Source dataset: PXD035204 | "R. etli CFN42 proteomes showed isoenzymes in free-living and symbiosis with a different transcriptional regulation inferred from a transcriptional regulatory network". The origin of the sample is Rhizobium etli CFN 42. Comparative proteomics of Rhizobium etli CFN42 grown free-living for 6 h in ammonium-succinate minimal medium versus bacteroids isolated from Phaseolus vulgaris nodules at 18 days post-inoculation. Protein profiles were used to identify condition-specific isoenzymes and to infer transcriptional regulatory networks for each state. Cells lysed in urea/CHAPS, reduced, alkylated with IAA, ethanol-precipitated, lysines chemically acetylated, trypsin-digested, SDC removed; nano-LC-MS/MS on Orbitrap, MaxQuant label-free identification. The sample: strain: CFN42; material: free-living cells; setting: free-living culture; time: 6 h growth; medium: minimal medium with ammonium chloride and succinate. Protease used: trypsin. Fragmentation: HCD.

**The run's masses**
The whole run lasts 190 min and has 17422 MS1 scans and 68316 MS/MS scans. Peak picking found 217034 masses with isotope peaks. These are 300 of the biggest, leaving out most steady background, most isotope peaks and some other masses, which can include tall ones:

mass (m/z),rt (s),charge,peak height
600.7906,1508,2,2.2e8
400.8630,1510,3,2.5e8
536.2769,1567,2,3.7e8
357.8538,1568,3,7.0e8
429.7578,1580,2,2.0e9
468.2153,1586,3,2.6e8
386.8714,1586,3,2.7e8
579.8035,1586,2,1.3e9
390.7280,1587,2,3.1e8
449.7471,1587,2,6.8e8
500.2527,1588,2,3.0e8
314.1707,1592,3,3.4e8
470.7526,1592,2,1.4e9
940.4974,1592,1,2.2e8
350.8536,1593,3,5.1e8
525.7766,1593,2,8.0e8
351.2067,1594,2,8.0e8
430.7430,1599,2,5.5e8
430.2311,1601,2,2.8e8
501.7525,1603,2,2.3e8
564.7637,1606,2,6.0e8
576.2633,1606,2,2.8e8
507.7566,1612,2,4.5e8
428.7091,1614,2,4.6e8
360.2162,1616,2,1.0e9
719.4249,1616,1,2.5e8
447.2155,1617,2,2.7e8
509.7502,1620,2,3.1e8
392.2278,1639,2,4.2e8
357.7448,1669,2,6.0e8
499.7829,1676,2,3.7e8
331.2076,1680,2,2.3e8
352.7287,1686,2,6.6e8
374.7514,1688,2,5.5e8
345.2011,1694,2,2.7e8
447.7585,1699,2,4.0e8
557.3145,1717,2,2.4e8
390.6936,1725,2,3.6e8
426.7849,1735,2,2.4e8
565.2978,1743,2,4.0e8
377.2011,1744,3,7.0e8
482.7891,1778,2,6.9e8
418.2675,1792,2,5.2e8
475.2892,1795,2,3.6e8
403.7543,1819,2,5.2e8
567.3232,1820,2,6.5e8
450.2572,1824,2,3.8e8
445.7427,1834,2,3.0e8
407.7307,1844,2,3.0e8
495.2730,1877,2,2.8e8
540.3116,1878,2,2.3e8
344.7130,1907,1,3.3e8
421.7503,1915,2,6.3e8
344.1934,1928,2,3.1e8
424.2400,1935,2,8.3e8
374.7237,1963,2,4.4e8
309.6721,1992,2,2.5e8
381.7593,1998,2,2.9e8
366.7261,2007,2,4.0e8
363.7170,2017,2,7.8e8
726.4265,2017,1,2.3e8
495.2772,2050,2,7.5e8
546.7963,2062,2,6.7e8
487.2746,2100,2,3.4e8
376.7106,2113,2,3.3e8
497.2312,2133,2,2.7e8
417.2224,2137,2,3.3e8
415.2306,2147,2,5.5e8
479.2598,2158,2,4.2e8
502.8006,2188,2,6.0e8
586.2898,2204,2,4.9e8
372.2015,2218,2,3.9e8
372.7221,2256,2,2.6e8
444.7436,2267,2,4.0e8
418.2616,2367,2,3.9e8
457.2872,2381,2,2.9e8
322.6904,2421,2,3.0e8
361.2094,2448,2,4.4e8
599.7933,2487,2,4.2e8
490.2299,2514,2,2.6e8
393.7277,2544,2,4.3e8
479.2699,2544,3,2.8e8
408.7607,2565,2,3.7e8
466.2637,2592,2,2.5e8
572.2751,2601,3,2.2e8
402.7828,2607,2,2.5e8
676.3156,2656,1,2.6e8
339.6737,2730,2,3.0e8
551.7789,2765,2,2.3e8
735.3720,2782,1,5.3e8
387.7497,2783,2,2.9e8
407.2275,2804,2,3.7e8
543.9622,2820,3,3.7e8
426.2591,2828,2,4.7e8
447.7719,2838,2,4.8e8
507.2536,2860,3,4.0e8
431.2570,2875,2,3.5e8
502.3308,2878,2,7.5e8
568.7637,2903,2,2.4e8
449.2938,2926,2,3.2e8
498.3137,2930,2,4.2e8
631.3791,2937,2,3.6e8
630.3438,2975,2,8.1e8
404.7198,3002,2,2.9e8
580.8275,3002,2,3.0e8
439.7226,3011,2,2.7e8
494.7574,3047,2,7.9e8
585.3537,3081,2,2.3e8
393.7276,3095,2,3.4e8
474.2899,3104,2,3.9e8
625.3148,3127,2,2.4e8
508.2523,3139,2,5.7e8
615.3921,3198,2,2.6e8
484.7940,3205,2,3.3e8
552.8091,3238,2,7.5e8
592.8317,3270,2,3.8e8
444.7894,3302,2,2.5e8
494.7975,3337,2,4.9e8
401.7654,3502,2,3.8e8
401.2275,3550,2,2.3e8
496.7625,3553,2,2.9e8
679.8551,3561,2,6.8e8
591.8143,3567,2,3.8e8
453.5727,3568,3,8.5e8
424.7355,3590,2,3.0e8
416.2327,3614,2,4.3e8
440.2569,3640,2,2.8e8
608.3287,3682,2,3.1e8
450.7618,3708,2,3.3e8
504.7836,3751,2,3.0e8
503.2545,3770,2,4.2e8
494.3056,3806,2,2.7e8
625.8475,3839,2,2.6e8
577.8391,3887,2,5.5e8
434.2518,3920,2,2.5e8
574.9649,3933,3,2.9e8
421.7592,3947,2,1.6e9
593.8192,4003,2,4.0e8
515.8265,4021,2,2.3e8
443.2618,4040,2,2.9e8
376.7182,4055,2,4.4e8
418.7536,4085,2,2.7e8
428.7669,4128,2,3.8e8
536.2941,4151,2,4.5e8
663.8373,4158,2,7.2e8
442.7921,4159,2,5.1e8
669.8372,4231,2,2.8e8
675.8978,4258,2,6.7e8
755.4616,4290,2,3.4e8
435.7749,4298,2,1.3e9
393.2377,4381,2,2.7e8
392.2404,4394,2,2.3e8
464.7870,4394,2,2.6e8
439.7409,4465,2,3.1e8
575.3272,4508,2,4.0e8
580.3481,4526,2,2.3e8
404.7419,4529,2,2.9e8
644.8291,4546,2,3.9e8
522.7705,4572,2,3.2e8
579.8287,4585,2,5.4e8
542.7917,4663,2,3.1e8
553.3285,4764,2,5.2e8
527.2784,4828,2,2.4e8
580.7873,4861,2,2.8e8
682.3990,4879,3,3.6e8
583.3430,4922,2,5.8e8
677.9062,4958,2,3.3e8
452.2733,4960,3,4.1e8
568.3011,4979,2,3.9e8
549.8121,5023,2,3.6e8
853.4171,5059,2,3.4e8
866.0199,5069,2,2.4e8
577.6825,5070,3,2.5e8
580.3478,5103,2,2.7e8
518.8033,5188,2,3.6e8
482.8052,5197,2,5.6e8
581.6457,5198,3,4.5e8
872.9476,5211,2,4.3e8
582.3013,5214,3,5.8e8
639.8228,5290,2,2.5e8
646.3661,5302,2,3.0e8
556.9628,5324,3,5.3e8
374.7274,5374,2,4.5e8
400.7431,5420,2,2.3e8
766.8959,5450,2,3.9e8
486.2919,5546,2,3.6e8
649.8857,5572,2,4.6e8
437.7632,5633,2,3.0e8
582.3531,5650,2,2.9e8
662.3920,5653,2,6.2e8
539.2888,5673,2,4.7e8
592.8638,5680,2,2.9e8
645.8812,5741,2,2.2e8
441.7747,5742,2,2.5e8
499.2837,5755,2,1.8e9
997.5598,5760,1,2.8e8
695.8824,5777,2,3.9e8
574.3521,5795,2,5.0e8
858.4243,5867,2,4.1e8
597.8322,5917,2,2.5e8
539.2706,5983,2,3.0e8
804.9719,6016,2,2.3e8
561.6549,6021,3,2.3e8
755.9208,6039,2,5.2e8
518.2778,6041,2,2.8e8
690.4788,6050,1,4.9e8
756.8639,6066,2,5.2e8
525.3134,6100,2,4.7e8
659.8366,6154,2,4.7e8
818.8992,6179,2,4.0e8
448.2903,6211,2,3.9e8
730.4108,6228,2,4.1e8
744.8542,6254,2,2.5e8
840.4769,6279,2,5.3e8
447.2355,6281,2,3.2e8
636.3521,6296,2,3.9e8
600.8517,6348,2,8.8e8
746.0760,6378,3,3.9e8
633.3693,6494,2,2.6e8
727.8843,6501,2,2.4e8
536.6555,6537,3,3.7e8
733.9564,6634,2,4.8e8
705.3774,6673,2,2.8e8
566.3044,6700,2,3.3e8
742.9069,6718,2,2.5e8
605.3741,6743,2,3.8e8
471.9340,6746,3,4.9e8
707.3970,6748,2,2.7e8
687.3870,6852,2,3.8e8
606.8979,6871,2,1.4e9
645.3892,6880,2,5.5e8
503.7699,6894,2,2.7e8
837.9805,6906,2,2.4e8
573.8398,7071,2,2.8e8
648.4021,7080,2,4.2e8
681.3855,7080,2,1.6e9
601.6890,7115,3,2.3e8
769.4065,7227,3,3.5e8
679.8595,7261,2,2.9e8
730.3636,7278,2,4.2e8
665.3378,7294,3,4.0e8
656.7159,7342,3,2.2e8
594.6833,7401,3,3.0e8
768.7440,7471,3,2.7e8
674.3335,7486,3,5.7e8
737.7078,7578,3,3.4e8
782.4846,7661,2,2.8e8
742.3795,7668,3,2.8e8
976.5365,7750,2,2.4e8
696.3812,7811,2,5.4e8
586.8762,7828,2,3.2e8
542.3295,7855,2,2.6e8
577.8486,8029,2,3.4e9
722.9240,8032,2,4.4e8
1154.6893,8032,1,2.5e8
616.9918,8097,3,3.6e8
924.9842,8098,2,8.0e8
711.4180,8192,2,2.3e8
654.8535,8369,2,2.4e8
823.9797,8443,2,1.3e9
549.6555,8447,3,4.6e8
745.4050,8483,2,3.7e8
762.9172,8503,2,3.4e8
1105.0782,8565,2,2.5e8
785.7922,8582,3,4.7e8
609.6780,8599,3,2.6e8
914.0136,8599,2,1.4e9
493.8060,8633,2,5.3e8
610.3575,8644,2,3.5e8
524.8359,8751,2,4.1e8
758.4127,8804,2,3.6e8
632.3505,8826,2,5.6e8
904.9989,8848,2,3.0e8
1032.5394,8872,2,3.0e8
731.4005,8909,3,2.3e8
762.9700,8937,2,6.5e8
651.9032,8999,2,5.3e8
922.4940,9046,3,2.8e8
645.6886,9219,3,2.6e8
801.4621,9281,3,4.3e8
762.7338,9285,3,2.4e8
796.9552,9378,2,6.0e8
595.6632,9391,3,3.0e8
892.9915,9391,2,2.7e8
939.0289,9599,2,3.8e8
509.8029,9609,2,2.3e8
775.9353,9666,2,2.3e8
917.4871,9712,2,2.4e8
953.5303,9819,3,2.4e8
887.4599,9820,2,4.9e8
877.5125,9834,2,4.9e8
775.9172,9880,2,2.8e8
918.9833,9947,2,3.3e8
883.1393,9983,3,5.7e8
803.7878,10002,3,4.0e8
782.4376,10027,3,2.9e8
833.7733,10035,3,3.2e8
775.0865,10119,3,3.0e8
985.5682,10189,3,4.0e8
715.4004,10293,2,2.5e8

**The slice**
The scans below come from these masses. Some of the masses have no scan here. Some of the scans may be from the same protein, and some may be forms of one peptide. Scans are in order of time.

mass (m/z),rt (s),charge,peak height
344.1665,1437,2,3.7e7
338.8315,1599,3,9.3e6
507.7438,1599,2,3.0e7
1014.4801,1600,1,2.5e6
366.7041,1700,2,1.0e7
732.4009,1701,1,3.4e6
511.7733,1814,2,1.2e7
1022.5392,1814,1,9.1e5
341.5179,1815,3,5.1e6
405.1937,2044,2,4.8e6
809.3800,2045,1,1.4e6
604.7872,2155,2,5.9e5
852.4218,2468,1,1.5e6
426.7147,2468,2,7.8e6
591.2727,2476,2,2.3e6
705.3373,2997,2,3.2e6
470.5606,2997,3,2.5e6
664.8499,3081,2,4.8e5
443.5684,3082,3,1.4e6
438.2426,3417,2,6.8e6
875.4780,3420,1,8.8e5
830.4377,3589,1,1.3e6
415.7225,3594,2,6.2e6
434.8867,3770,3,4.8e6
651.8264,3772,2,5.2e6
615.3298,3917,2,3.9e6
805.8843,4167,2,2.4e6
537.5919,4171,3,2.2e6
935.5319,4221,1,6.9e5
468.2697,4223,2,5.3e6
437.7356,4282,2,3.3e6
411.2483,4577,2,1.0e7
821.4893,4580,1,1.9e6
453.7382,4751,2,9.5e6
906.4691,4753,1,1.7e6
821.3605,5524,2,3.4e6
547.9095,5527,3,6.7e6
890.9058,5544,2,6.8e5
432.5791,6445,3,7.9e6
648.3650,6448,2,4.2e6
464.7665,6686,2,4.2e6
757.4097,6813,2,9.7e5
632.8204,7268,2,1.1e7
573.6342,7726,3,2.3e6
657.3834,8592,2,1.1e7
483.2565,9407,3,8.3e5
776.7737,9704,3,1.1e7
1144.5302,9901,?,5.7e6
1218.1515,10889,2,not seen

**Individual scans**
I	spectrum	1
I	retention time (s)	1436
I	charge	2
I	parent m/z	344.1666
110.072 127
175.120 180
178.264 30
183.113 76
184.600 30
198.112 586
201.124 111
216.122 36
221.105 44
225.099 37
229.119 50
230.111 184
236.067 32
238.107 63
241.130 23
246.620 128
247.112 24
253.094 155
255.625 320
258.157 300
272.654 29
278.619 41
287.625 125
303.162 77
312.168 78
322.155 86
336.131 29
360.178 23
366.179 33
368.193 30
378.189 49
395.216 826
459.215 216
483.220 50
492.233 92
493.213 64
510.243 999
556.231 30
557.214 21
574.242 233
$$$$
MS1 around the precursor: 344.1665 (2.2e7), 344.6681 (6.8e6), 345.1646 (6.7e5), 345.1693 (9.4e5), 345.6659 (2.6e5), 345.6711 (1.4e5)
Putative IDs: unknown

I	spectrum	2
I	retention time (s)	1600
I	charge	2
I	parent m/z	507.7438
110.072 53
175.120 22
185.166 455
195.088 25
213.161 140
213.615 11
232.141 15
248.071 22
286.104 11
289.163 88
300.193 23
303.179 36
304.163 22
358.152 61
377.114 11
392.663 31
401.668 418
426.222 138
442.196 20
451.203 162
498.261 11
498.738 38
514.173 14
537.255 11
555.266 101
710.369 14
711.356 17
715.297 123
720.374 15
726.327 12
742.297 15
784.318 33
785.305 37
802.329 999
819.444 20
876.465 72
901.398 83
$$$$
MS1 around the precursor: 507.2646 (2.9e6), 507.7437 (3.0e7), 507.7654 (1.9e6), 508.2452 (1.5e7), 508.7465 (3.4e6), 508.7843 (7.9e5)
Putative IDs: {"LVSC[Carbamidomethyl]EHGGR": "almost certain, 99%"}
Protein: Gluconolactonase protein (RHE_CH03704, Q2K3X7)
Fragment ions: 110.072 [immonium H], 175.120 [y1], 185.166 [a2], 195.088 [internal-HG], 213.161 [b2], 213.615 [y4^2], 232.141 [y2], 248.071 [internal-SC[Carbamidomethyl]], 289.163 [y3], 300.193 [b3], 358.152 [y6^2], 377.114 [internal-SC[Carbamidomethyl]E], 392.663 [y7-H2O^2], 401.668 [y7^2], 426.222 [y4], 442.196 [y8-H2O^2], 451.203 [y8^2], 498.738 [p-H2O^2], 514.173 [internal-SC[Carbamidomethyl]EH], 537.255 [y5-H2O], 555.266 [y5], 715.297 [y6], 726.327 [b6], 784.318 [y7-H2O], 785.305 [y7-NH3], 802.329 [y7], 901.398 [y8]

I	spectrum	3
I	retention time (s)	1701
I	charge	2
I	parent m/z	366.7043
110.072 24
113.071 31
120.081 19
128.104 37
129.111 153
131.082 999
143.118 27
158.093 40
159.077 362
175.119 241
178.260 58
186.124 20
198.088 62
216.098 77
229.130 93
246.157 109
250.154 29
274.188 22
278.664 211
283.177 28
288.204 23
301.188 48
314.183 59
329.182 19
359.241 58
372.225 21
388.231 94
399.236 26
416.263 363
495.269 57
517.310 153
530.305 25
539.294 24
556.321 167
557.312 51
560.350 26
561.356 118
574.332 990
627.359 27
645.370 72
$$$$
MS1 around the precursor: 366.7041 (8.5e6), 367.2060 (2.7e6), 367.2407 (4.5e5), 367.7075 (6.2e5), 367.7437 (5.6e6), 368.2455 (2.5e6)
Putative IDs: {"SAGTGIAR": "almost certain, 99%"}
Protein: Xylulose kinase (xylBch, Q2K432)
Fragment ions: 131.082 [a2], 158.093 [y1-NH3], 159.077 [b2], 175.119 [y1], 198.088 [b3-H2O], 216.098 [b3], 229.130 [y2-NH3], 246.157 [y2], 250.154 [y5-H2O^2], 278.664 [y6-H2O^2], 314.183 [y7-H2O^2], 329.182 [internal-GTGI], 359.241 [y3], 399.236 [y4-NH3], 416.263 [y4], 517.310 [y5], 556.321 [y6-H2O], 574.332 [y6], 627.359 [y7-H2O], 645.370 [y7]

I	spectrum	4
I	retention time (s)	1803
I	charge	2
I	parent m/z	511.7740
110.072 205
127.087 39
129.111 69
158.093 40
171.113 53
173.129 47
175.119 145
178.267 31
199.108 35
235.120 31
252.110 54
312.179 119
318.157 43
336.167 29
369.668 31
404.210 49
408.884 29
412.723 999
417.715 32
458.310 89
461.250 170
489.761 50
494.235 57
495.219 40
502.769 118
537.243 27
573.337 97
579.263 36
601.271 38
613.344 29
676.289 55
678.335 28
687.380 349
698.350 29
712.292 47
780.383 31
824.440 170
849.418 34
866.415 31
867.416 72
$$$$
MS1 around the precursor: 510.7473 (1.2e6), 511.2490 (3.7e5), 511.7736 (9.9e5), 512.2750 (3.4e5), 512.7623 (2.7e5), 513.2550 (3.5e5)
Putative IDs: {"TPHNDAVIR": "almost certain, 99%"}
Protein: Xylulose kinase (xylBch, Q2K432)
Fragment ions: 110.072 [immonium H], 158.093 [y1-NH3], 171.113 [a2], 175.119 [y1], 199.108 [b2], 235.120 [internal-PH], 252.110 [internal-HN], 318.157 [b3-H2O], 336.167 [b3], 404.210 [y7-NH3^2], 412.723 [y7^2], 458.310 [y4], 461.250 [y8^2], 502.769 [p-H2O^2], 573.337 [y5], 687.380 [y6], 824.440 [y7]

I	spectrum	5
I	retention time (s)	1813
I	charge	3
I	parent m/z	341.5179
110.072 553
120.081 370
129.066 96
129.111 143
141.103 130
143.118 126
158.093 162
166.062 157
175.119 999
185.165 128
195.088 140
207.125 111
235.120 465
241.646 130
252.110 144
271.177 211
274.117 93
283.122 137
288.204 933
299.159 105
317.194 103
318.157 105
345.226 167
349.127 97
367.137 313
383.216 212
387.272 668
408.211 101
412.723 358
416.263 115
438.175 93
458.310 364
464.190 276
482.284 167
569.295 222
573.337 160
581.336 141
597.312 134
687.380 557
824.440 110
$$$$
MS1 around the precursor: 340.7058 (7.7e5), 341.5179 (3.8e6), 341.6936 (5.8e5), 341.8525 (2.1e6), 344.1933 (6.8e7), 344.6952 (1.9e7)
The same neutral mass as scan 4, in a different charge state and at about the same time. Shared peaks include scan 4's y1, y4, y5, y6, y7 and y7^2.
Putative IDs: {"TPHNDAVIR": "almost certain, 99%"}
Protein: Xylulose kinase (xylBch, Q2K432)
Fragment ions: 110.072 [immonium H], 158.093 [y1-NH3], 175.119 [y1], 207.125 [internal-PH-CO], 235.120 [internal-PH], 252.110 [internal-HN], 271.177 [y2-NH3], 274.117 [b5-H2O^2], 283.122 [b5^2], 288.204 [y2], 318.157 [b3-H2O], 367.137 [internal-HND], 387.272 [y3], 412.723 [y7^2], 438.175 [internal-HNDA], 458.310 [y4], 464.190 [internal-PHND], 573.337 [y5], 687.380 [y6], 824.440 [y7]

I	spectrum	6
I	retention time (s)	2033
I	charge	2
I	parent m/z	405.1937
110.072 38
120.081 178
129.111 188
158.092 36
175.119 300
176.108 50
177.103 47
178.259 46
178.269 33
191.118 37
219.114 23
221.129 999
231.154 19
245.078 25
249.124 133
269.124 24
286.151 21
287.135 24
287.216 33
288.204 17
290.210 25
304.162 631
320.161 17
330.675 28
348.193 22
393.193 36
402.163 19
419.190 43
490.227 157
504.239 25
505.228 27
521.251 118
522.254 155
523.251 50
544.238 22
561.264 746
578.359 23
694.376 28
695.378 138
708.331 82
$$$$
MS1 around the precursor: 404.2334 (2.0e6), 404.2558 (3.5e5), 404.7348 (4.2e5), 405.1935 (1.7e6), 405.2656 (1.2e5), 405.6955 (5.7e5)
Putative IDs: {"TFAADER": "almost certain, 99%"}
Protein: Probable transcriptional regulator (Activator) protein, CRP family (RHE_PF00499, Q2JYE8)
Fragment ions: 120.081 [immonium F], 158.092 [y1-NH3], 175.119 [y1], 191.118 [internal-FA-CO], 219.114 [internal-FA], 221.129 [a2], 245.078 [internal-DE], 249.124 [b2], 286.151 [y2-H2O], 287.135 [y2-NH3], 304.162 [y2], 320.161 [b3], 402.163 [y3-NH3], 419.190 [y3], 490.227 [y4], 544.238 [y5-NH3], 561.264 [y5], 708.331 [y6]

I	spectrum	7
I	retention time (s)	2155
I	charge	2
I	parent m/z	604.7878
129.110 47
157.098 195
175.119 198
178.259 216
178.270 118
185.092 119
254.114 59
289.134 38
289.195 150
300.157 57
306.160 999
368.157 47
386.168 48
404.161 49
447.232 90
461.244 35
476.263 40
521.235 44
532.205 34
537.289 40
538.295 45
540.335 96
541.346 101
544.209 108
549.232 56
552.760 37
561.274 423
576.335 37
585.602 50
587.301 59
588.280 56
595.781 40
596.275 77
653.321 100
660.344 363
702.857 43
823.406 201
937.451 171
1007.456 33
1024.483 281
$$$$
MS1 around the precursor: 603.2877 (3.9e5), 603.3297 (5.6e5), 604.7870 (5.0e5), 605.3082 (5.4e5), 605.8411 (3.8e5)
Putative IDs: {"SPSNYVNGNTR": "almost certain, 99%"}
Protein: Gluconolactonase protein (RHE_CH03704, Q2K3X7)
Fragment ions: 157.098 [a2], 175.119 [y1], 185.092 [b2], 254.114 [b3-H2O], 368.157 [b4-H2O], 386.168 [b4], 447.232 [y4], 521.235 [a5], 532.205 [b5-NH3], 549.232 [b5], 552.760 [y10-NH3^2], 561.274 [y5], 595.781 [p-H2O^2], 596.275 [p-NH3^2], 660.344 [y6], 823.406 [y7], 937.451 [y8], 1007.456 [y9-NH3], 1024.483 [y9]

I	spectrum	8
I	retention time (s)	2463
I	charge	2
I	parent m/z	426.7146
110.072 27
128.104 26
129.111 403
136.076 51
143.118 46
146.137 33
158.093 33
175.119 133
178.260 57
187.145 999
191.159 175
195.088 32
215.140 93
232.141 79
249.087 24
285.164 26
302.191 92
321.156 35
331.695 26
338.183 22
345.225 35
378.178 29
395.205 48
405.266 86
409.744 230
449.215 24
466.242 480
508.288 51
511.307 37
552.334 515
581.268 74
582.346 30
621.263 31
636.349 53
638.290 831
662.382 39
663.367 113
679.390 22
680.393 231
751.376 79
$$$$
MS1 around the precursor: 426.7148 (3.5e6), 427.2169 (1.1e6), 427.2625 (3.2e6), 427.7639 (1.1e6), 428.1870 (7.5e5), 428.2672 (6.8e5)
Putative IDs: {"TLGDAGYR": "almost certain, 99%"}
Protein: Probable hydrolase protein (RHE_CH01902, Q2K8Z8)
Fragment ions: 136.076 [immonium Y], 158.093 [y1-NH3], 175.119 [y1], 187.145 [a2], 215.140 [b2], 321.156 [y2-NH3], 338.183 [y2], 378.178 [y3-NH3], 395.205 [y3], 449.215 [y4-NH3], 466.242 [y4], 581.268 [y5], 621.263 [y6-NH3], 638.290 [y6], 751.376 [y7]

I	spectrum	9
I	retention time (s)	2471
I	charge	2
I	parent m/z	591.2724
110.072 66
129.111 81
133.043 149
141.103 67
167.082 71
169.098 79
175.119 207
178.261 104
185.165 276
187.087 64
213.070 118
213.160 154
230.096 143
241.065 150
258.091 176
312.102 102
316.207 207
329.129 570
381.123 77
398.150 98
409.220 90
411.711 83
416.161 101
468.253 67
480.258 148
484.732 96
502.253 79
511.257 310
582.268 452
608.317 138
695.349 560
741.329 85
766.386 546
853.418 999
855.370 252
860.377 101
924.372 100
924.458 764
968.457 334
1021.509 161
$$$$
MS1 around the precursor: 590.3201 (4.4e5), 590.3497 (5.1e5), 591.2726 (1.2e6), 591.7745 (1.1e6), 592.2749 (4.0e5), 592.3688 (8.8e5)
Putative IDs: {"C[Carbamidomethyl]PASASQASFR": "almost certain, 99%"}
Protein: Probable transcriptional regulator (Activator) protein, CRP family (RHE_PF00499, Q2JYE8)
Fragment ions: 133.043 [a1], 141.103 [internal-PA-CO], 169.098 [internal-PA], 175.119 [y1], 230.096 [a2], 258.091 [b2], 329.129 [b3], 398.150 [b4-H2O], 409.220 [y3], 416.161 [b4], 480.258 [y4], 502.253 [y10-H2O^2], 511.257 [y10^2], 582.268 [p-H2O^2], 608.317 [y5], 695.349 [y6], 766.386 [y7], 853.418 [y8], 924.458 [y9], 1021.509 [y10]

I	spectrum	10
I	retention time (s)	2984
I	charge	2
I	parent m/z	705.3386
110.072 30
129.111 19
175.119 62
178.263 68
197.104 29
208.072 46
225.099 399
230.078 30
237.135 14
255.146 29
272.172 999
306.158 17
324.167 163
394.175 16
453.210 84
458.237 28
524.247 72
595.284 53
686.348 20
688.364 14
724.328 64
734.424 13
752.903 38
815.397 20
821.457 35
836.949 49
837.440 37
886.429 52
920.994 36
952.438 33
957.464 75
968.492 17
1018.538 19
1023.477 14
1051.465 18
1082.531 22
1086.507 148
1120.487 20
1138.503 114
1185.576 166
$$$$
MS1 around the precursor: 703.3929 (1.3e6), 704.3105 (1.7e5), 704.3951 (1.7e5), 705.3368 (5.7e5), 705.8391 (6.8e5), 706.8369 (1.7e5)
Putative IDs: {"SHVEAAELDADPR": "almost certain, 99%"}
Protein: Xylulose kinase (xylBch, Q2K432)
Fragment ions: 110.072 [immonium H], 175.119 [y1], 197.104 [a2], 225.099 [b2], 237.135 [internal-HV], 255.146 [y2-NH3], 272.172 [y2], 306.158 [b3-H2O], 324.167 [b3], 453.210 [b4], 458.237 [y4], 524.247 [b5], 595.284 [b6], 686.348 [y6], 724.328 [b7], 815.397 [y7], 886.429 [y8], 952.438 [b9], 957.464 [y9], 1023.477 [b10], 1086.507 [y10], 1120.487 [b11-H2O], 1138.503 [b11], 1185.576 [y11]

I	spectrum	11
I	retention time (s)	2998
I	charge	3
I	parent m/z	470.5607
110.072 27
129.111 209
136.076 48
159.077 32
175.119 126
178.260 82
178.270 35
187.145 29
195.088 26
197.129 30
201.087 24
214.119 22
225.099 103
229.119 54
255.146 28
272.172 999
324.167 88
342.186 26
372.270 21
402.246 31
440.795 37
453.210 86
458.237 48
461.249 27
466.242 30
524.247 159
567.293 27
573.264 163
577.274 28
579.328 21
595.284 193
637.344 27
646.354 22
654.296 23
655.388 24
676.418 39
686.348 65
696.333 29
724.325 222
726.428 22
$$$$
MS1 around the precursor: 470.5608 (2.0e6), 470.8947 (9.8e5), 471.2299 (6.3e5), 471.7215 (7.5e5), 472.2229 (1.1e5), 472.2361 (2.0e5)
The same neutral mass as scan 10, in a different charge state and at about the same time. The peaks in common include that scan's b4, b5, b6, b7, y1, y2, y4 and y6.
Putative IDs: {"SHVEAAELDADPR": "almost certain, 99%"}
Protein: Xylulose kinase (xylBch, Q2K432)
Fragment ions: 110.072 [immonium H], 175.119 [y1], 201.087 [internal-EA], 225.099 [b2], 229.119 [internal-VE], 255.146 [y2-NH3], 272.172 [y2], 324.167 [b3], 453.210 [b4], 458.237 [y4], 524.247 [b5], 567.293 [a6], 573.264 [y5], 577.274 [b6-H2O], 595.284 [b6], 686.348 [y6], 696.333 [a7], 724.325 [b7]

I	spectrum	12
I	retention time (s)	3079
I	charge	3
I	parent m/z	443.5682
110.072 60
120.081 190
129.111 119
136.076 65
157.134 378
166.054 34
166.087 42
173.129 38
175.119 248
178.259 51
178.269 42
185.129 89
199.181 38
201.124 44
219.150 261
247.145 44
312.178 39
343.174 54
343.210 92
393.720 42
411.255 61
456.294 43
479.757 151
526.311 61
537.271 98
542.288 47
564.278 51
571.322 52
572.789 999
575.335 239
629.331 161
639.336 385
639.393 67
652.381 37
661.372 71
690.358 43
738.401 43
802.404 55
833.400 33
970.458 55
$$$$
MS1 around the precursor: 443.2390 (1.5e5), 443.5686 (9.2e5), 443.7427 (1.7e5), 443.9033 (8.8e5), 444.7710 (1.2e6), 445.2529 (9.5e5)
Putative IDs: {"ALADRYPVMHR": "almost certain, 99%"}
Protein: Probable transcriptional regulator (Activator) protein, CRP family (RHE_PF00499, Q2JYE8)
Fragment ions: 110.072 [immonium H], 136.076 [immonium Y], 157.134 [a2], 175.119 [y1], 185.129 [b2], 312.178 [y2], 343.174 [internal-ADR], 479.757 [y7^2], 537.271 [y8^2], 542.288 [y4], 564.278 [y9-NH3^2], 572.789 [y9^2], 629.331 [y10^2], 639.336 [y5], 690.358 [b6], 802.404 [y6]

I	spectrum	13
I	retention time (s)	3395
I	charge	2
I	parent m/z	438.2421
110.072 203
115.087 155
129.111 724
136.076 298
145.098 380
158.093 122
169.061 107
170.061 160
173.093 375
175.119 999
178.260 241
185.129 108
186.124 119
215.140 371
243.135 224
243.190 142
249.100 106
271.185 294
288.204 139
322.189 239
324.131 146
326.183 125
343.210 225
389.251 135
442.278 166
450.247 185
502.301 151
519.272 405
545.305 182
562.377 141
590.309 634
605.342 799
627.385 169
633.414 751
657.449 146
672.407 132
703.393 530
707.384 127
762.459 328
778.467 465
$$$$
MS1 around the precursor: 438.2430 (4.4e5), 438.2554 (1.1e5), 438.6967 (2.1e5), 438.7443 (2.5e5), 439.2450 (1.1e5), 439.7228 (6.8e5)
Putative IDs: {"TALAAC[Carbamidomethyl]IR": "almost certain, 99%"}
Protein: Probable hydrolase protein (RHE_CH01902, Q2K8Z8)
Fragment ions: 145.098 [a2], 158.093 [y1-NH3], 173.093 [b2], 175.119 [y1], 288.204 [y2], 519.272 [y4], 590.309 [y5], 703.393 [y6]

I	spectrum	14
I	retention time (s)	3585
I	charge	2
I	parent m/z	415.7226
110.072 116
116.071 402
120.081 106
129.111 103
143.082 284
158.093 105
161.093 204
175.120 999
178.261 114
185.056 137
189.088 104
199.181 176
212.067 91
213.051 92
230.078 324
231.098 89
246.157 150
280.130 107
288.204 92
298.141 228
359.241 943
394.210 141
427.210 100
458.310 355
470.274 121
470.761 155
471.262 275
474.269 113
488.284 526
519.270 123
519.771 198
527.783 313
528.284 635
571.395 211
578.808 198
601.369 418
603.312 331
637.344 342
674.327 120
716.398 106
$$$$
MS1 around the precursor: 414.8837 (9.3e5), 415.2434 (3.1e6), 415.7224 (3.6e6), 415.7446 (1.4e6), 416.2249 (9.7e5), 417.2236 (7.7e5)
Putative IDs: {"DNLEALR": "almost certain, 98%"}
Protein: Xylulose kinase (xylBch, Q2K432)
Fragment ions: 158.093 [y1-NH3], 175.120 [y1], 212.067 [b2-H2O], 213.051 [b2-NH3], 230.078 [b2], 288.204 [y2], 359.241 [y3], 470.274 [y4-H2O], 471.262 [y4-NH3], 488.284 [y4], 601.369 [y5]

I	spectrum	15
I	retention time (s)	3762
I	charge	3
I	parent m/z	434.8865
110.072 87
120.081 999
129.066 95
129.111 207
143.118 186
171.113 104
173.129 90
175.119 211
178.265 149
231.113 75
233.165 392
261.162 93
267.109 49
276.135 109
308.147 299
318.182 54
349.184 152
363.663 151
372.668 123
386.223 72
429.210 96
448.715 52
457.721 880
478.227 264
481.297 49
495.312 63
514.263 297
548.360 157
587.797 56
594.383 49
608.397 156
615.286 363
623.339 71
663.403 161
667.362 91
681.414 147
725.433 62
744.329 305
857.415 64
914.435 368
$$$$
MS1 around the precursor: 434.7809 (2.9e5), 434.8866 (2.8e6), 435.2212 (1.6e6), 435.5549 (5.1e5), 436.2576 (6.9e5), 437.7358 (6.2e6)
Putative IDs: {"GAFIGLEHESSR": "almost certain, 99%"}
Protein: Xylulose kinase (xylBch, Q2K432)
Fragment ions: 110.072 [immonium H], 120.081 [immonium F], 129.066 [b2], 143.118 [internal-IG-CO], 171.113 [internal-IG], 175.119 [y1], 233.165 [internal-FI-CO], 261.162 [internal-FI], 267.109 [internal-EH], 276.135 [b3], 308.147 [y5^2], 318.182 [internal-FIG], 349.184 [y3], 363.663 [y6-H2O^2], 372.668 [y6^2], 429.210 [y7^2], 448.715 [y8-H2O^2], 457.721 [y8^2], 478.227 [y4], 514.263 [y9^2], 587.797 [y10^2], 615.286 [y5], 744.329 [y6], 857.415 [y7], 914.435 [y8]

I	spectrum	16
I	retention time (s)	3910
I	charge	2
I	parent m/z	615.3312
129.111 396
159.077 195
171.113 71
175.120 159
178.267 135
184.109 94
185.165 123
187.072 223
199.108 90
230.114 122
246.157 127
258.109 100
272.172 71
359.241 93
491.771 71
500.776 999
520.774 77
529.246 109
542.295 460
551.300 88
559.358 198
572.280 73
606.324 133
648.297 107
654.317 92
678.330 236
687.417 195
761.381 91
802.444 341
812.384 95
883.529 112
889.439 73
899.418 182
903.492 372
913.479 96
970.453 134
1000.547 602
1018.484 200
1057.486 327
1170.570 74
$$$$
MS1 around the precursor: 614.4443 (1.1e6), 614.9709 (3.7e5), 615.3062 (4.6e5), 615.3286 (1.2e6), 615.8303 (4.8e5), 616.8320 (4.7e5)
Putative IDs: {"AGTPTDQSLIAR": "almost certain, 99%"}
Protein: HTH-type transcriptional regulator TtuA (RHE_CH03351, Q2K4X2)
Fragment ions: 159.077 [internal-GT], 171.113 [internal-TP-CO], 175.120 [y1], 199.108 [internal-TP], 230.114 [b3], 246.157 [y2], 359.241 [y3], 491.771 [y9-H2O^2], 500.776 [y9^2], 542.295 [y10-H2O^2], 551.300 [y10^2], 559.358 [y5], 606.324 [p-H2O^2], 687.417 [y6], 802.444 [y7], 903.492 [y8], 1000.547 [y9]

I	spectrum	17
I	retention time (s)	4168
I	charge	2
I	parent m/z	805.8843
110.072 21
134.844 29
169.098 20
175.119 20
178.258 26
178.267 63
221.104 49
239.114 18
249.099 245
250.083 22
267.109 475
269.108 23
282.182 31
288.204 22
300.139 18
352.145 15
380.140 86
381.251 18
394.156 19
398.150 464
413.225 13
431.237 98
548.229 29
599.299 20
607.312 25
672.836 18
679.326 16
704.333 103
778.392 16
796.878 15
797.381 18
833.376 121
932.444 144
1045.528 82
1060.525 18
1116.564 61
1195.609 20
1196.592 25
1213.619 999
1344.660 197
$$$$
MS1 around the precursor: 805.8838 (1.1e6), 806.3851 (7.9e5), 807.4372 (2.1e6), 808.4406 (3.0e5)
Putative IDs: {"EHMPALVEGTDQAGR": "almost certain, 99%"}
Protein: Xylulose kinase (xylBch, Q2K432)
Fragment ions: 110.072 [immonium H], 169.098 [internal-PA], 175.119 [y1], 239.114 [a2], 249.099 [b2-H2O], 267.109 [b2], 269.108 [internal-HM], 282.182 [internal-PAL], 300.139 [internal-MPA], 380.140 [b3-H2O], 381.251 [internal-PALV], 398.150 [b3], 413.225 [y4-H2O], 431.237 [y4], 548.229 [b5-H2O], 607.312 [y12^2], 672.836 [y13^2], 679.326 [b6], 704.333 [y7], 778.392 [b7], 796.878 [p-H2O^2], 797.381 [p-H2O^2+i], 833.376 [y8], 932.444 [y9], 1045.528 [y10], 1116.564 [y11], 1195.609 [y12-H2O], 1196.592 [y12-NH3], 1213.619 [y12], 1344.660 [y13]

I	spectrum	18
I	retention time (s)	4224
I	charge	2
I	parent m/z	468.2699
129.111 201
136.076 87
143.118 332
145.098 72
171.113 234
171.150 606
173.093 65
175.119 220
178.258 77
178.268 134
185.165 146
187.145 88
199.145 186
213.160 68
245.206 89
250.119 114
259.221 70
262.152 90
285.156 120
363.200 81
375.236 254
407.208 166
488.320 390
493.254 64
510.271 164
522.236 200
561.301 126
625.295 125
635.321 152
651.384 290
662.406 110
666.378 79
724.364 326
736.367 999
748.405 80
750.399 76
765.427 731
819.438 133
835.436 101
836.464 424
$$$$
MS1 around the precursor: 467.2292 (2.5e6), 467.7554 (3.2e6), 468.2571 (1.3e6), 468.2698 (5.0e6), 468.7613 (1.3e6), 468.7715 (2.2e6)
Putative IDs: {"VANYLISR": "almost certain, 99%"}
Protein: Probable transcriptional regulator (Activator) protein, CRP family (RHE_PF00499, Q2JYE8)
Fragment ions: 136.076 [immonium Y], 143.118 [a2], 171.113 [b2], 175.119 [y1], 262.152 [y2], 285.156 [b3], 375.236 [y3], 488.320 [y4], 561.301 [b5], 651.384 [y5], 748.405 [y6-NH3], 765.427 [y6], 819.438 [y7-NH3], 836.464 [y7]
Probable co-eluting peptide: VVTLDTMR, 2+, precursor 467.76. Ions: 199.145 [b2], 407.208 [y3], 522.236 [y4], 635.321 [y5], 736.367 [y6], 835.436 [y7]

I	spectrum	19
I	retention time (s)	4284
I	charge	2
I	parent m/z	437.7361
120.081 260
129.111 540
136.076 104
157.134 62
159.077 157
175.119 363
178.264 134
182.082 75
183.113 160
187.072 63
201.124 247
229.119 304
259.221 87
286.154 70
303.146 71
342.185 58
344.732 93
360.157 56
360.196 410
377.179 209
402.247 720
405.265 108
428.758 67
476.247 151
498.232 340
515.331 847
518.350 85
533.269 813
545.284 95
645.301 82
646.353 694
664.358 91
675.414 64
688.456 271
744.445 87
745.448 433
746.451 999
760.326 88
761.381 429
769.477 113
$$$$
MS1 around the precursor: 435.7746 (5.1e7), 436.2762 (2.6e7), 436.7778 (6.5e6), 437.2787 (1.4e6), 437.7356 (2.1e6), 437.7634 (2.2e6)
Putative IDs: {"LDLGVSDR": "almost certain, 99%"}
Protein: HTH-type transcriptional regulator TtuA (RHE_CH03351, Q2K4X2)
Fragment ions: 175.119 [y1], 201.124 [a2], 229.119 [b2], 377.179 [y3], 476.247 [y4], 533.269 [y5], 646.353 [y6], 761.381 [y7]

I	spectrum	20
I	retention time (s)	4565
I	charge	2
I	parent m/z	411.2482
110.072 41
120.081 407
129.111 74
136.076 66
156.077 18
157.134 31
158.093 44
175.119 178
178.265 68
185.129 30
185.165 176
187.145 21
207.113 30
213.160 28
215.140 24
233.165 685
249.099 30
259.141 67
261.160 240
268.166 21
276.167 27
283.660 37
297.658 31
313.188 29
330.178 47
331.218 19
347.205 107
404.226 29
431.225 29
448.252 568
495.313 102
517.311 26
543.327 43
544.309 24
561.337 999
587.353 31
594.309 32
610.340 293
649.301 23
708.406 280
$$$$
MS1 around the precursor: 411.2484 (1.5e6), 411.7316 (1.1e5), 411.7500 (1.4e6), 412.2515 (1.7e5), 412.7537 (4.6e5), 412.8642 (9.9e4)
Putative IDs: {"LFITATR": "almost certain, 99%"}
Protein: Gluconolactonase protein (RHE_CH03704, Q2K3X7)
Fragment ions: 120.081 [immonium F], 158.093 [y1-NH3], 175.119 [y1], 187.145 [internal-IT-CO], 215.140 [internal-IT], 233.165 [a2], 259.141 [y2-NH3], 261.160 [b2], 276.167 [y2], 330.178 [y3-NH3], 347.205 [y3], 431.225 [y4-NH3], 448.252 [y4], 543.327 [y5-H2O], 544.309 [y5-NH3], 561.337 [y5], 708.406 [y6]

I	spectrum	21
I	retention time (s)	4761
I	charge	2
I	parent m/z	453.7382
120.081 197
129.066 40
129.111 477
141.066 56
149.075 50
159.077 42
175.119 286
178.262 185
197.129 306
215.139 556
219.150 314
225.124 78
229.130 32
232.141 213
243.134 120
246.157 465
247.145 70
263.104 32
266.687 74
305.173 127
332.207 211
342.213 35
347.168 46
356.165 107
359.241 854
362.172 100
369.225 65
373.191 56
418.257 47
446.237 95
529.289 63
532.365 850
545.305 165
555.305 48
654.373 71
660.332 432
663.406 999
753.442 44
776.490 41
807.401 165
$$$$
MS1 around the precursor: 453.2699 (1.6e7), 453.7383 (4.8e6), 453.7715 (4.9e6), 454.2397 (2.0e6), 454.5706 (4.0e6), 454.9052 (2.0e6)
Putative IDs: {"VFDVVDGR": "almost certain, 99%"}
Protein: Gluconolactonase protein (RHE_CH03704, Q2K3X7)
Fragment ions: 120.081 [immonium F], 175.119 [y1], 219.150 [a2], 232.141 [y2], 247.145 [b2], 347.168 [y3], 362.172 [b3], 446.237 [y4], 545.305 [y5], 660.332 [y6], 807.401 [y7]
Probable co-eluting peptide: GEVEGHVVWPPR, 3+, precursor 454.57. Ions: 369.225 [y3], 555.305 [y4], 654.373 [y5], 753.442 [y6]

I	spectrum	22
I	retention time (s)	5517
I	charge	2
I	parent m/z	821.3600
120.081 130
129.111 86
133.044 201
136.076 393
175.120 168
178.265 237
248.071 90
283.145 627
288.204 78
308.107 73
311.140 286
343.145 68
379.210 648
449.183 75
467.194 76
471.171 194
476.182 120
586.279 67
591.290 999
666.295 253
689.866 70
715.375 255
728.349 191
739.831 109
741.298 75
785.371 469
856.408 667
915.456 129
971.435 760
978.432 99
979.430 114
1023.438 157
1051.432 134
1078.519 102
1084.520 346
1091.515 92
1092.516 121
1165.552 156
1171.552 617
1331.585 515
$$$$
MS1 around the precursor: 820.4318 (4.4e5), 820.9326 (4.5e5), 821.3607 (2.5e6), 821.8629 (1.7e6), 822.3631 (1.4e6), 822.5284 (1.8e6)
Putative IDs: {"YFC[Carbamidomethyl]SLDAGHPDGFR": "almost certain, 99%"}
Protein: Gluconolactonase protein (RHE_CH03704, Q2K3X7)
Fragment ions: 120.081 [immonium F], 133.044 [immonium C(cam)], 136.076 [immonium Y], 175.120 [y1], 248.071 [internal-C[Carbamidomethyl]S], 283.145 [a2], 308.107 [internal-FC[Carbamidomethyl]], 311.140 [b2], 379.210 [y3], 471.171 [b3], 476.182 [internal-C[Carbamidomethyl]SLD], 586.279 [y11^2], 591.290 [y5], 666.295 [y12^2], 728.349 [y6], 739.831 [y13^2], 785.371 [y7], 856.408 [y8], 971.435 [y9], 1023.438 [a9], 1051.432 [b9], 1084.520 [y10], 1171.552 [y11], 1331.585 [y12]

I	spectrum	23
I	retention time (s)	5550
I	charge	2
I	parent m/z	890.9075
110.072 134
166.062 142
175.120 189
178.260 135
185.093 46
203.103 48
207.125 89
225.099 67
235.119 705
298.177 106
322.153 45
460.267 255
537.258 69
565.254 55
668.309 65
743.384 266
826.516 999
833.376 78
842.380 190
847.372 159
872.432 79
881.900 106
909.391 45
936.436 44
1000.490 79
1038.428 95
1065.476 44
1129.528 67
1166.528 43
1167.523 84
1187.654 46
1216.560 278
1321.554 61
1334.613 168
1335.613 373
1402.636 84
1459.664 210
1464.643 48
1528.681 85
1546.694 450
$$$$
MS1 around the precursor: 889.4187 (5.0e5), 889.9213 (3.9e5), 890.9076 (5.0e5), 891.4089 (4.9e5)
Putative IDs: {"PHSGWSEQEPADWVR": "almost certain, 99%"}
Protein: Xylulose kinase (xylBch, Q2K432)
Fragment ions: 110.072 [immonium H], 175.120 [y1], 207.125 [a2], 225.099 [internal-HS], 235.119 [b2], 322.153 [b3], 460.267 [y3], 537.258 [a5], 565.254 [b5], 743.384 [y6], 833.376 [y14-H2O^2], 842.380 [y14^2], 872.432 [y7], 881.900 [p-H2O^2], 909.391 [b8], 1000.490 [y8], 1038.428 [b9], 1129.528 [y9], 1216.560 [y10], 1321.554 [b12], 1402.636 [y11], 1459.664 [y12], 1528.681 [y13-H2O], 1546.694 [y13]

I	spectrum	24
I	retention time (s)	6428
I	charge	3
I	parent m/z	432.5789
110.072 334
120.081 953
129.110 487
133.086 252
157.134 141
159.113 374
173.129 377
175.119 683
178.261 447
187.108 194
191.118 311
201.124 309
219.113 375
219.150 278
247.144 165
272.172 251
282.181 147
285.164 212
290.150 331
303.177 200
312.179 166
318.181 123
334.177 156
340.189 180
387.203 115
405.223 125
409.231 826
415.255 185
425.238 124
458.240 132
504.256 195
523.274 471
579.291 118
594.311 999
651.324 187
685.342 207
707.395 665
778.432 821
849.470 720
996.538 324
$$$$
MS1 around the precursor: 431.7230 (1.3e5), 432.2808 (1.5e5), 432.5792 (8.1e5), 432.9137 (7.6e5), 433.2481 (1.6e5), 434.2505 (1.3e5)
Putative IDs: {"ISVFAALANPHR": "almost certain, 99%"}
Protein: Probable hydrolase protein (RHE_CH01902, Q2K8Z8)
Fragment ions: 110.072 [immonium H], 120.081 [immonium F], 159.113 [internal-SV-CO], 173.129 [a2], 175.119 [y1], 187.108 [internal-SV], 191.118 [internal-FA-CO], 201.124 [b2], 219.113 [internal-FA], 219.150 [internal-VF-CO], 247.144 [internal-VF], 282.181 [b3-H2O], 290.150 [internal-FAA], 312.179 [y2], 318.181 [internal-VFA], 334.177 [internal-SVF], 409.231 [y3], 425.238 [y8^2], 523.274 [y4], 594.311 [y5], 707.395 [y6], 778.432 [y7], 849.470 [y8], 996.538 [y9]

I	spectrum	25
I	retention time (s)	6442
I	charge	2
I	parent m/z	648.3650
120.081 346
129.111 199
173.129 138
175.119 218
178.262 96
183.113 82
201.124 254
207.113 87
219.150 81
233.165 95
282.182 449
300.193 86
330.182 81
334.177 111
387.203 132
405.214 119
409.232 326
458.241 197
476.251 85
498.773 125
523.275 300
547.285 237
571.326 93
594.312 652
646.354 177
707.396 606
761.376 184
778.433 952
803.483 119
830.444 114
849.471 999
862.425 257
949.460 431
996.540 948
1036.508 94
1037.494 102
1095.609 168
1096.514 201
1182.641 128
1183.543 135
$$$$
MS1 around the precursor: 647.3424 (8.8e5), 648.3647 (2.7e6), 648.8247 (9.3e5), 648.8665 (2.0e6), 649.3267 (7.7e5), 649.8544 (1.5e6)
Same neutral mass as scan 24, at another charge and at about the same time. Shared peaks include scan 24's y1, y3, y4, y5, y6, y7, y8 and y9.
Putative IDs: {"ISVFAALANPHR": "almost certain, 99%"}
Protein: Probable hydrolase protein (RHE_CH01902, Q2K8Z8)
Fragment ions: 120.081 [immonium F], 173.129 [a2], 175.119 [y1], 183.113 [b2-H2O], 201.124 [b2], 282.182 [b3-H2O], 300.193 [b3], 334.177 [internal-SVF], 405.214 [internal-SVFA], 409.232 [y3], 498.773 [y9^2], 523.275 [y4], 571.326 [b6-H2O], 594.312 [y5], 707.396 [y6], 778.433 [y7], 849.471 [y8], 996.540 [y9], 1095.609 [y10], 1182.641 [y11]
Probable co-eluting peptide: LSFSTDVGESVR, 2+, precursor 648.83. Ions: 547.285 [y5], 646.354 [y6], 761.376 [y7], 862.425 [y8], 949.460 [y9]

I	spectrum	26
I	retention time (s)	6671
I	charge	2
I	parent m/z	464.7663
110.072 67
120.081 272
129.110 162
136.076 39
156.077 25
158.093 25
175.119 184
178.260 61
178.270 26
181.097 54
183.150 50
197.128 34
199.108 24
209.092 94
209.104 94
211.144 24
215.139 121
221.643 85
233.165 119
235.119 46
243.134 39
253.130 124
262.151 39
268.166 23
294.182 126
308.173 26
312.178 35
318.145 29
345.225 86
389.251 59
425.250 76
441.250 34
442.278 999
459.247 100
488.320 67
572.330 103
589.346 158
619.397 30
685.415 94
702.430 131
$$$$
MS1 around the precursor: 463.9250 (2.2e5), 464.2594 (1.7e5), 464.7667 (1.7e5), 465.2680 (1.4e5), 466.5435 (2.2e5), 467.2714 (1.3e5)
Putative IDs: {"EPLFPGIR": "almost certain, 99%"}
Protein: Phosphoglycolate phosphatase protein (gph1, Q2K821)
Fragment ions: 120.081 [immonium F], 158.093 [y1-NH3], 175.119 [y1], 183.150 [internal-PL-CO], 199.108 [a2], 209.092 [b2-H2O], 211.144 [internal-PL], 221.643 [y4^2], 268.166 [internal-PGI], 345.225 [y3], 425.250 [y4-NH3], 442.278 [y4], 589.346 [y5], 702.430 [y6]

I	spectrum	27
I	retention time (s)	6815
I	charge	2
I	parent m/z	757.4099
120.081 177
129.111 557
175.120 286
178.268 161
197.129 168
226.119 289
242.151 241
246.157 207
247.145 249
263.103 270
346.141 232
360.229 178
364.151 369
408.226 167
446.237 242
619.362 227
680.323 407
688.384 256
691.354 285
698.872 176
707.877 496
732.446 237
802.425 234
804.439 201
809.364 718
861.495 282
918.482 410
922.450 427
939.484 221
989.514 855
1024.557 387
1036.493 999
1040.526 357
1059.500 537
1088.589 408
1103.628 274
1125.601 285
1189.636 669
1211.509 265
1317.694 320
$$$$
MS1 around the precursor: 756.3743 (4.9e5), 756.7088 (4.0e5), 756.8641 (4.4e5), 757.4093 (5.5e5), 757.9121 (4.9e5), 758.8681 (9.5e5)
Putative IDs: {"VPQTVANLTFGGPGR": "almost certain, 99%"}
Protein: a variant or close relative of Gluconolactonase protein (RHE_CH03704, Q2K3X7)
Fragment ions: 120.081 [immonium F], 175.120 [y1], 197.129 [b2], 408.226 [b4-H2O], 691.354 [y7], 698.872 [y14-H2O^2], 707.877 [y14^2], 804.439 [y8], 918.482 [y9], 989.514 [y10], 1088.589 [y11], 1189.636 [y12], 1317.694 [y13]

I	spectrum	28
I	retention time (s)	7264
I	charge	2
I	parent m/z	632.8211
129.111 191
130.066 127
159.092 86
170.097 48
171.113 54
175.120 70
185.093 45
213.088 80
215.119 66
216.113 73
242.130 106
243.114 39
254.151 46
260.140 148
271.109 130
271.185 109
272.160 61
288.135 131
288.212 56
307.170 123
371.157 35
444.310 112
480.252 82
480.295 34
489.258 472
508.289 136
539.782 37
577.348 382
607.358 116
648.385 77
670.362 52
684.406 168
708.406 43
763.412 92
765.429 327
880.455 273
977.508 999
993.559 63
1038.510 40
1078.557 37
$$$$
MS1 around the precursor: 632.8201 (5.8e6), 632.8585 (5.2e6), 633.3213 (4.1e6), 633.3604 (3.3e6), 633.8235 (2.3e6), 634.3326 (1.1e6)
Putative IDs: {"WTPDGTVSVFR": "almost certain, 99%"}
Protein: Gluconolactonase protein (RHE_CH03704, Q2K3X7)
Fragment ions: 159.092 [immonium W], 175.120 [y1], 185.093 [internal-PD-CO], 213.088 [internal-PD], 260.140 [a2], 288.135 [b2], 371.157 [internal-TPDG], 480.252 [y9-H2O^2], 489.258 [y9^2], 508.289 [y4], 539.782 [y10^2], 607.358 [y5], 708.406 [y6], 765.429 [y7], 880.455 [y8], 977.508 [y9], 1078.557 [y10]

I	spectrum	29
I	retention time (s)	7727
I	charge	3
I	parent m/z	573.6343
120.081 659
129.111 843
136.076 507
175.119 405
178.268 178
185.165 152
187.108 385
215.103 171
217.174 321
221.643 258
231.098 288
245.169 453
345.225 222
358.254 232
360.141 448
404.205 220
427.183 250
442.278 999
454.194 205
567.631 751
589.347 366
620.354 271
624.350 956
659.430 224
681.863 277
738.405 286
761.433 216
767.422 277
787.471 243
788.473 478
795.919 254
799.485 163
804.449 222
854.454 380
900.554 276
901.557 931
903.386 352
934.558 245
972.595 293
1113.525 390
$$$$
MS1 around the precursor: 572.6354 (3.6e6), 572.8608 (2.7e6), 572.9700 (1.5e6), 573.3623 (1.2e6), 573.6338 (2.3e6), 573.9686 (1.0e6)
Against scan 26, the neutral mass is about 790.36 Da heavier. Recurring here: scan 26's y1, y3, y4, y4^2 and y5.
Putative IDs: {"QDLDYREPLFPGIR": "almost certain, 99%"}
Protein: Phosphoglycolate phosphatase protein (gph1, Q2K821)
Fragment ions: 120.081 [immonium F], 136.076 [immonium Y], 175.119 [y1], 221.643 [y4^2], 345.225 [y3], 442.278 [y4], 454.194 [b4-H2O], 567.631 [p-H2O^3], 589.347 [y5], 624.350 [y10^2], 681.863 [y11^2], 738.405 [y12^2], 795.919 [y13^2], 799.485 [y7], 903.386 [b7-NH3], 1113.525 [b9-NH3]

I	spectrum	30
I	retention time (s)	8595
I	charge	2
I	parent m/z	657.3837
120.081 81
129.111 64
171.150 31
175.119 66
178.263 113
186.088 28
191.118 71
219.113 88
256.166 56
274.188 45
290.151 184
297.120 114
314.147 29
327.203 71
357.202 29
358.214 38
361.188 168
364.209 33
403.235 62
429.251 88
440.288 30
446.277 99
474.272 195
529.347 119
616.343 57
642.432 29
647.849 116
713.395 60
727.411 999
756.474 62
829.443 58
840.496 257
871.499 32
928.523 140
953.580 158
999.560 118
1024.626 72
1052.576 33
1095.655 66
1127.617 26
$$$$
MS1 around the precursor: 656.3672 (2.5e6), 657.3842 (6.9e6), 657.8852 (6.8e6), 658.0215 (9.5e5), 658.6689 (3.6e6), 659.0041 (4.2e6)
Putative IDs: {"AFAALIPAGVEVR": "almost certain, 99%"}
Protein: Probable transcriptional regulator (Activator) protein, CRP family (RHE_PF00499, Q2JYE8)
Fragment ions: 120.081 [immonium F], 175.119 [y1], 191.118 [a2], 219.113 [b2], 256.166 [internal-AAL], 274.188 [y2], 290.151 [b3], 361.188 [b4], 364.209 [y7^2], 403.235 [y3], 446.277 [a5], 474.272 [b5], 727.411 [y7], 840.496 [y8], 953.580 [y9], 1024.626 [y10], 1095.655 [y11]

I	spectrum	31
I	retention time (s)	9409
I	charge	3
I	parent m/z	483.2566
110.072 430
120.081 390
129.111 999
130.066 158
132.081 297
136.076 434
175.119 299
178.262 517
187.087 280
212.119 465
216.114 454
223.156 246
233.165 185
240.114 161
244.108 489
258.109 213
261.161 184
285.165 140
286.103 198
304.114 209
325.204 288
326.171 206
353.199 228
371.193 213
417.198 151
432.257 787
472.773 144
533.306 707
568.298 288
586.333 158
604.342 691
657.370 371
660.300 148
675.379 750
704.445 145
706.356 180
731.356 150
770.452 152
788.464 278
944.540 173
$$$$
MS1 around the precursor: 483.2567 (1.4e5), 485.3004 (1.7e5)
Putative IDs: {"GWSSELLAATGLSR": "almost certain, 99%"}
Protein: Xylulose kinase (xylBch, Q2K432)
Fragment ions: 175.119 [y1], 216.114 [a2], 244.108 [b2], 286.103 [internal-SSE-H2O], 304.114 [internal-SSE], 417.198 [internal-SSEL], 432.257 [y4], 533.306 [y5], 586.333 [y6-H2O], 604.342 [y6], 657.370 [y7-H2O], 660.300 [b6], 675.379 [y7], 770.452 [y8-H2O], 788.464 [y8]

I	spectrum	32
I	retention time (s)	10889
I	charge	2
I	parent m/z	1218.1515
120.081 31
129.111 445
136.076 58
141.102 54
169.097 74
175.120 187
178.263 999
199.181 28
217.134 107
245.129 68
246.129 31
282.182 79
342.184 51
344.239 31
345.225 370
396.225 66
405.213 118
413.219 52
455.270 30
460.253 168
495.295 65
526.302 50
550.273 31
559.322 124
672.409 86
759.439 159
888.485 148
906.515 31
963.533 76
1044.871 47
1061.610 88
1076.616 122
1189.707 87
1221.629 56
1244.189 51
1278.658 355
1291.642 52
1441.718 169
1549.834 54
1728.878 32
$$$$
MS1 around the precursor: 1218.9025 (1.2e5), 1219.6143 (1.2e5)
Putative IDs: no confident match

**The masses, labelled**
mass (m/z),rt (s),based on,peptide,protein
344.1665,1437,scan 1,unlabelled,-
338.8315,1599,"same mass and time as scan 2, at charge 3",LVSC[Carbamidomethyl]EHGGR,Gluconolactonase protein (Q2K3X7)
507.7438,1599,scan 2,LVSC[Carbamidomethyl]EHGGR,Gluconolactonase protein (Q2K3X7)
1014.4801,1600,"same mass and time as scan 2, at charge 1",LVSC[Carbamidomethyl]EHGGR,Gluconolactonase protein (Q2K3X7)
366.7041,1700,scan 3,SAGTGIAR,xylBch
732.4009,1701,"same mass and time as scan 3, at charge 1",SAGTGIAR,xylBch
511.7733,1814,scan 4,TPHNDAVIR,xylBch
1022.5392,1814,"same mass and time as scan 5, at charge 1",TPHNDAVIR,xylBch
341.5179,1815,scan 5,TPHNDAVIR,xylBch
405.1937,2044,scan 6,TFAADER,"Probable transcriptional regulator (Activator) protein, CRP family (Q2JYE8)"
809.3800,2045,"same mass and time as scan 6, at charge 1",TFAADER,"Probable transcriptional regulator (Activator) protein, CRP family (Q2JYE8)"
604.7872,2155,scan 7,SPSNYVNGNTR,Gluconolactonase protein (Q2K3X7)
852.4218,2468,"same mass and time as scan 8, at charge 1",TLGDAGYR,Probable hydrolase protein (Q2K8Z8)
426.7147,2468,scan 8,TLGDAGYR,Probable hydrolase protein (Q2K8Z8)
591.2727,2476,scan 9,C[Carbamidomethyl]PASASQASFR,"Probable transcriptional regulator (Activator) protein, CRP family (Q2JYE8)"
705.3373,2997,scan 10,SHVEAAELDADPR,xylBch
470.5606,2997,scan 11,SHVEAAELDADPR,xylBch
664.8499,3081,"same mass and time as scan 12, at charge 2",ALADRYPVMHR,"Probable transcriptional regulator (Activator) protein, CRP family (Q2JYE8)"
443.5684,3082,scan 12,ALADRYPVMHR,"Probable transcriptional regulator (Activator) protein, CRP family (Q2JYE8)"
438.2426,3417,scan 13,TALAAC[Carbamidomethyl]IR,Probable hydrolase protein (Q2K8Z8)
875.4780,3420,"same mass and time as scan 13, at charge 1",TALAAC[Carbamidomethyl]IR,Probable hydrolase protein (Q2K8Z8)
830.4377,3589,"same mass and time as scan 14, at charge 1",DNLEALR,xylBch
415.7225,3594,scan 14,DNLEALR,xylBch
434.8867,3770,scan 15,GAFIGLEHESSR,xylBch
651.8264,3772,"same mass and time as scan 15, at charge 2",GAFIGLEHESSR,xylBch
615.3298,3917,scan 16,AGTPTDQSLIAR,HTH-type transcriptional regulator TtuA (Q2K4X2)
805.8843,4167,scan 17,EHMPALVEGTDQAGR,xylBch
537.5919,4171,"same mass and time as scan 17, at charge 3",EHMPALVEGTDQAGR,xylBch
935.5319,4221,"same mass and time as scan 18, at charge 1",VANYLISR,"Probable transcriptional regulator (Activator) protein, CRP family (Q2JYE8)"
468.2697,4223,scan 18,VANYLISR,"Probable transcriptional regulator (Activator) protein, CRP family (Q2JYE8)"
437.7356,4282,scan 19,LDLGVSDR,HTH-type transcriptional regulator TtuA (Q2K4X2)
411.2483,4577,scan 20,LFITATR,Gluconolactonase protein (Q2K3X7)
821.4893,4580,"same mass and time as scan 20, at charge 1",LFITATR,Gluconolactonase protein (Q2K3X7)
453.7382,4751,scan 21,VFDVVDGR,Gluconolactonase protein (Q2K3X7)
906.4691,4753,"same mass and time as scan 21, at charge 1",VFDVVDGR,Gluconolactonase protein (Q2K3X7)
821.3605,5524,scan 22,YFC[Carbamidomethyl]SLDAGHPDGFR,Gluconolactonase protein (Q2K3X7)
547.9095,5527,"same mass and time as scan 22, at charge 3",YFC[Carbamidomethyl]SLDAGHPDGFR,Gluconolactonase protein (Q2K3X7)
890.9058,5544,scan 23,PHSGWSEQEPADWVR,xylBch
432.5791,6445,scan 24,ISVFAALANPHR,Probable hydrolase protein (Q2K8Z8)
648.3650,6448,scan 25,ISVFAALANPHR,Probable hydrolase protein (Q2K8Z8)
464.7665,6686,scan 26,EPLFPGIR,gph1
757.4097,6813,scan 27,VPQTVANLTFGGPGR,a variant or close relative of Gluconolactonase protein (Q2K3X7)
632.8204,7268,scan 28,WTPDGTVSVFR,Gluconolactonase protein (Q2K3X7)
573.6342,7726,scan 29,QDLDYREPLFPGIR,gph1
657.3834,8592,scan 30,AFAALIPAGVEVR,"Probable transcriptional regulator (Activator) protein, CRP family (Q2JYE8)"
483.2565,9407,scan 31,GWSSELLAATGLSR,xylBch
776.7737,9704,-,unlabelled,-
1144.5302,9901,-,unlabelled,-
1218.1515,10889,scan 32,unlabelled,-

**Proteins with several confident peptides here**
- Scans 2, 7, 20, 21, 22, 27 and 28: 7 peptides of Gluconolactonase protein (RHE_CH03704, Q2K3X7) or of its close relatives.
- Scans 3, 4, 5, 10, 11, 14, 15, 17, 23 and 31: 8 peptides of Xylulose kinase (xylBch, Q2K432). These scans cover residues 36-50, 103-115, 184-212, 339-359 and 376-390 of its 484 residues.
- Scans 6, 9, 12, 18 and 30: 5 peptides of Probable transcriptional regulator (Activator) protein, CRP family (RHE_PF00499, Q2JYE8). These scans cover residues 33-39, 114-124, 153-171 and 193-205 of its 221 residues.
- Scans 8, 13, 24 and 25: 3 peptides of Probable hydrolase protein (RHE_CH01902, Q2K8Z8). These scans cover residues 53-60, 113-124 and 179-186 of its 261 residues.
- Scans 16 and 19: 2 peptides of HTH-type transcriptional regulator TtuA (RHE_CH03351, Q2K4X2). These scans cover residues 171-178 and 193-204 of its 351 residues.
- Scans 26 and 29: 2 peptides of Phosphoglycolate phosphatase protein (gph1, Q2K821). These scans cover residues 81-94 of its 217 residues.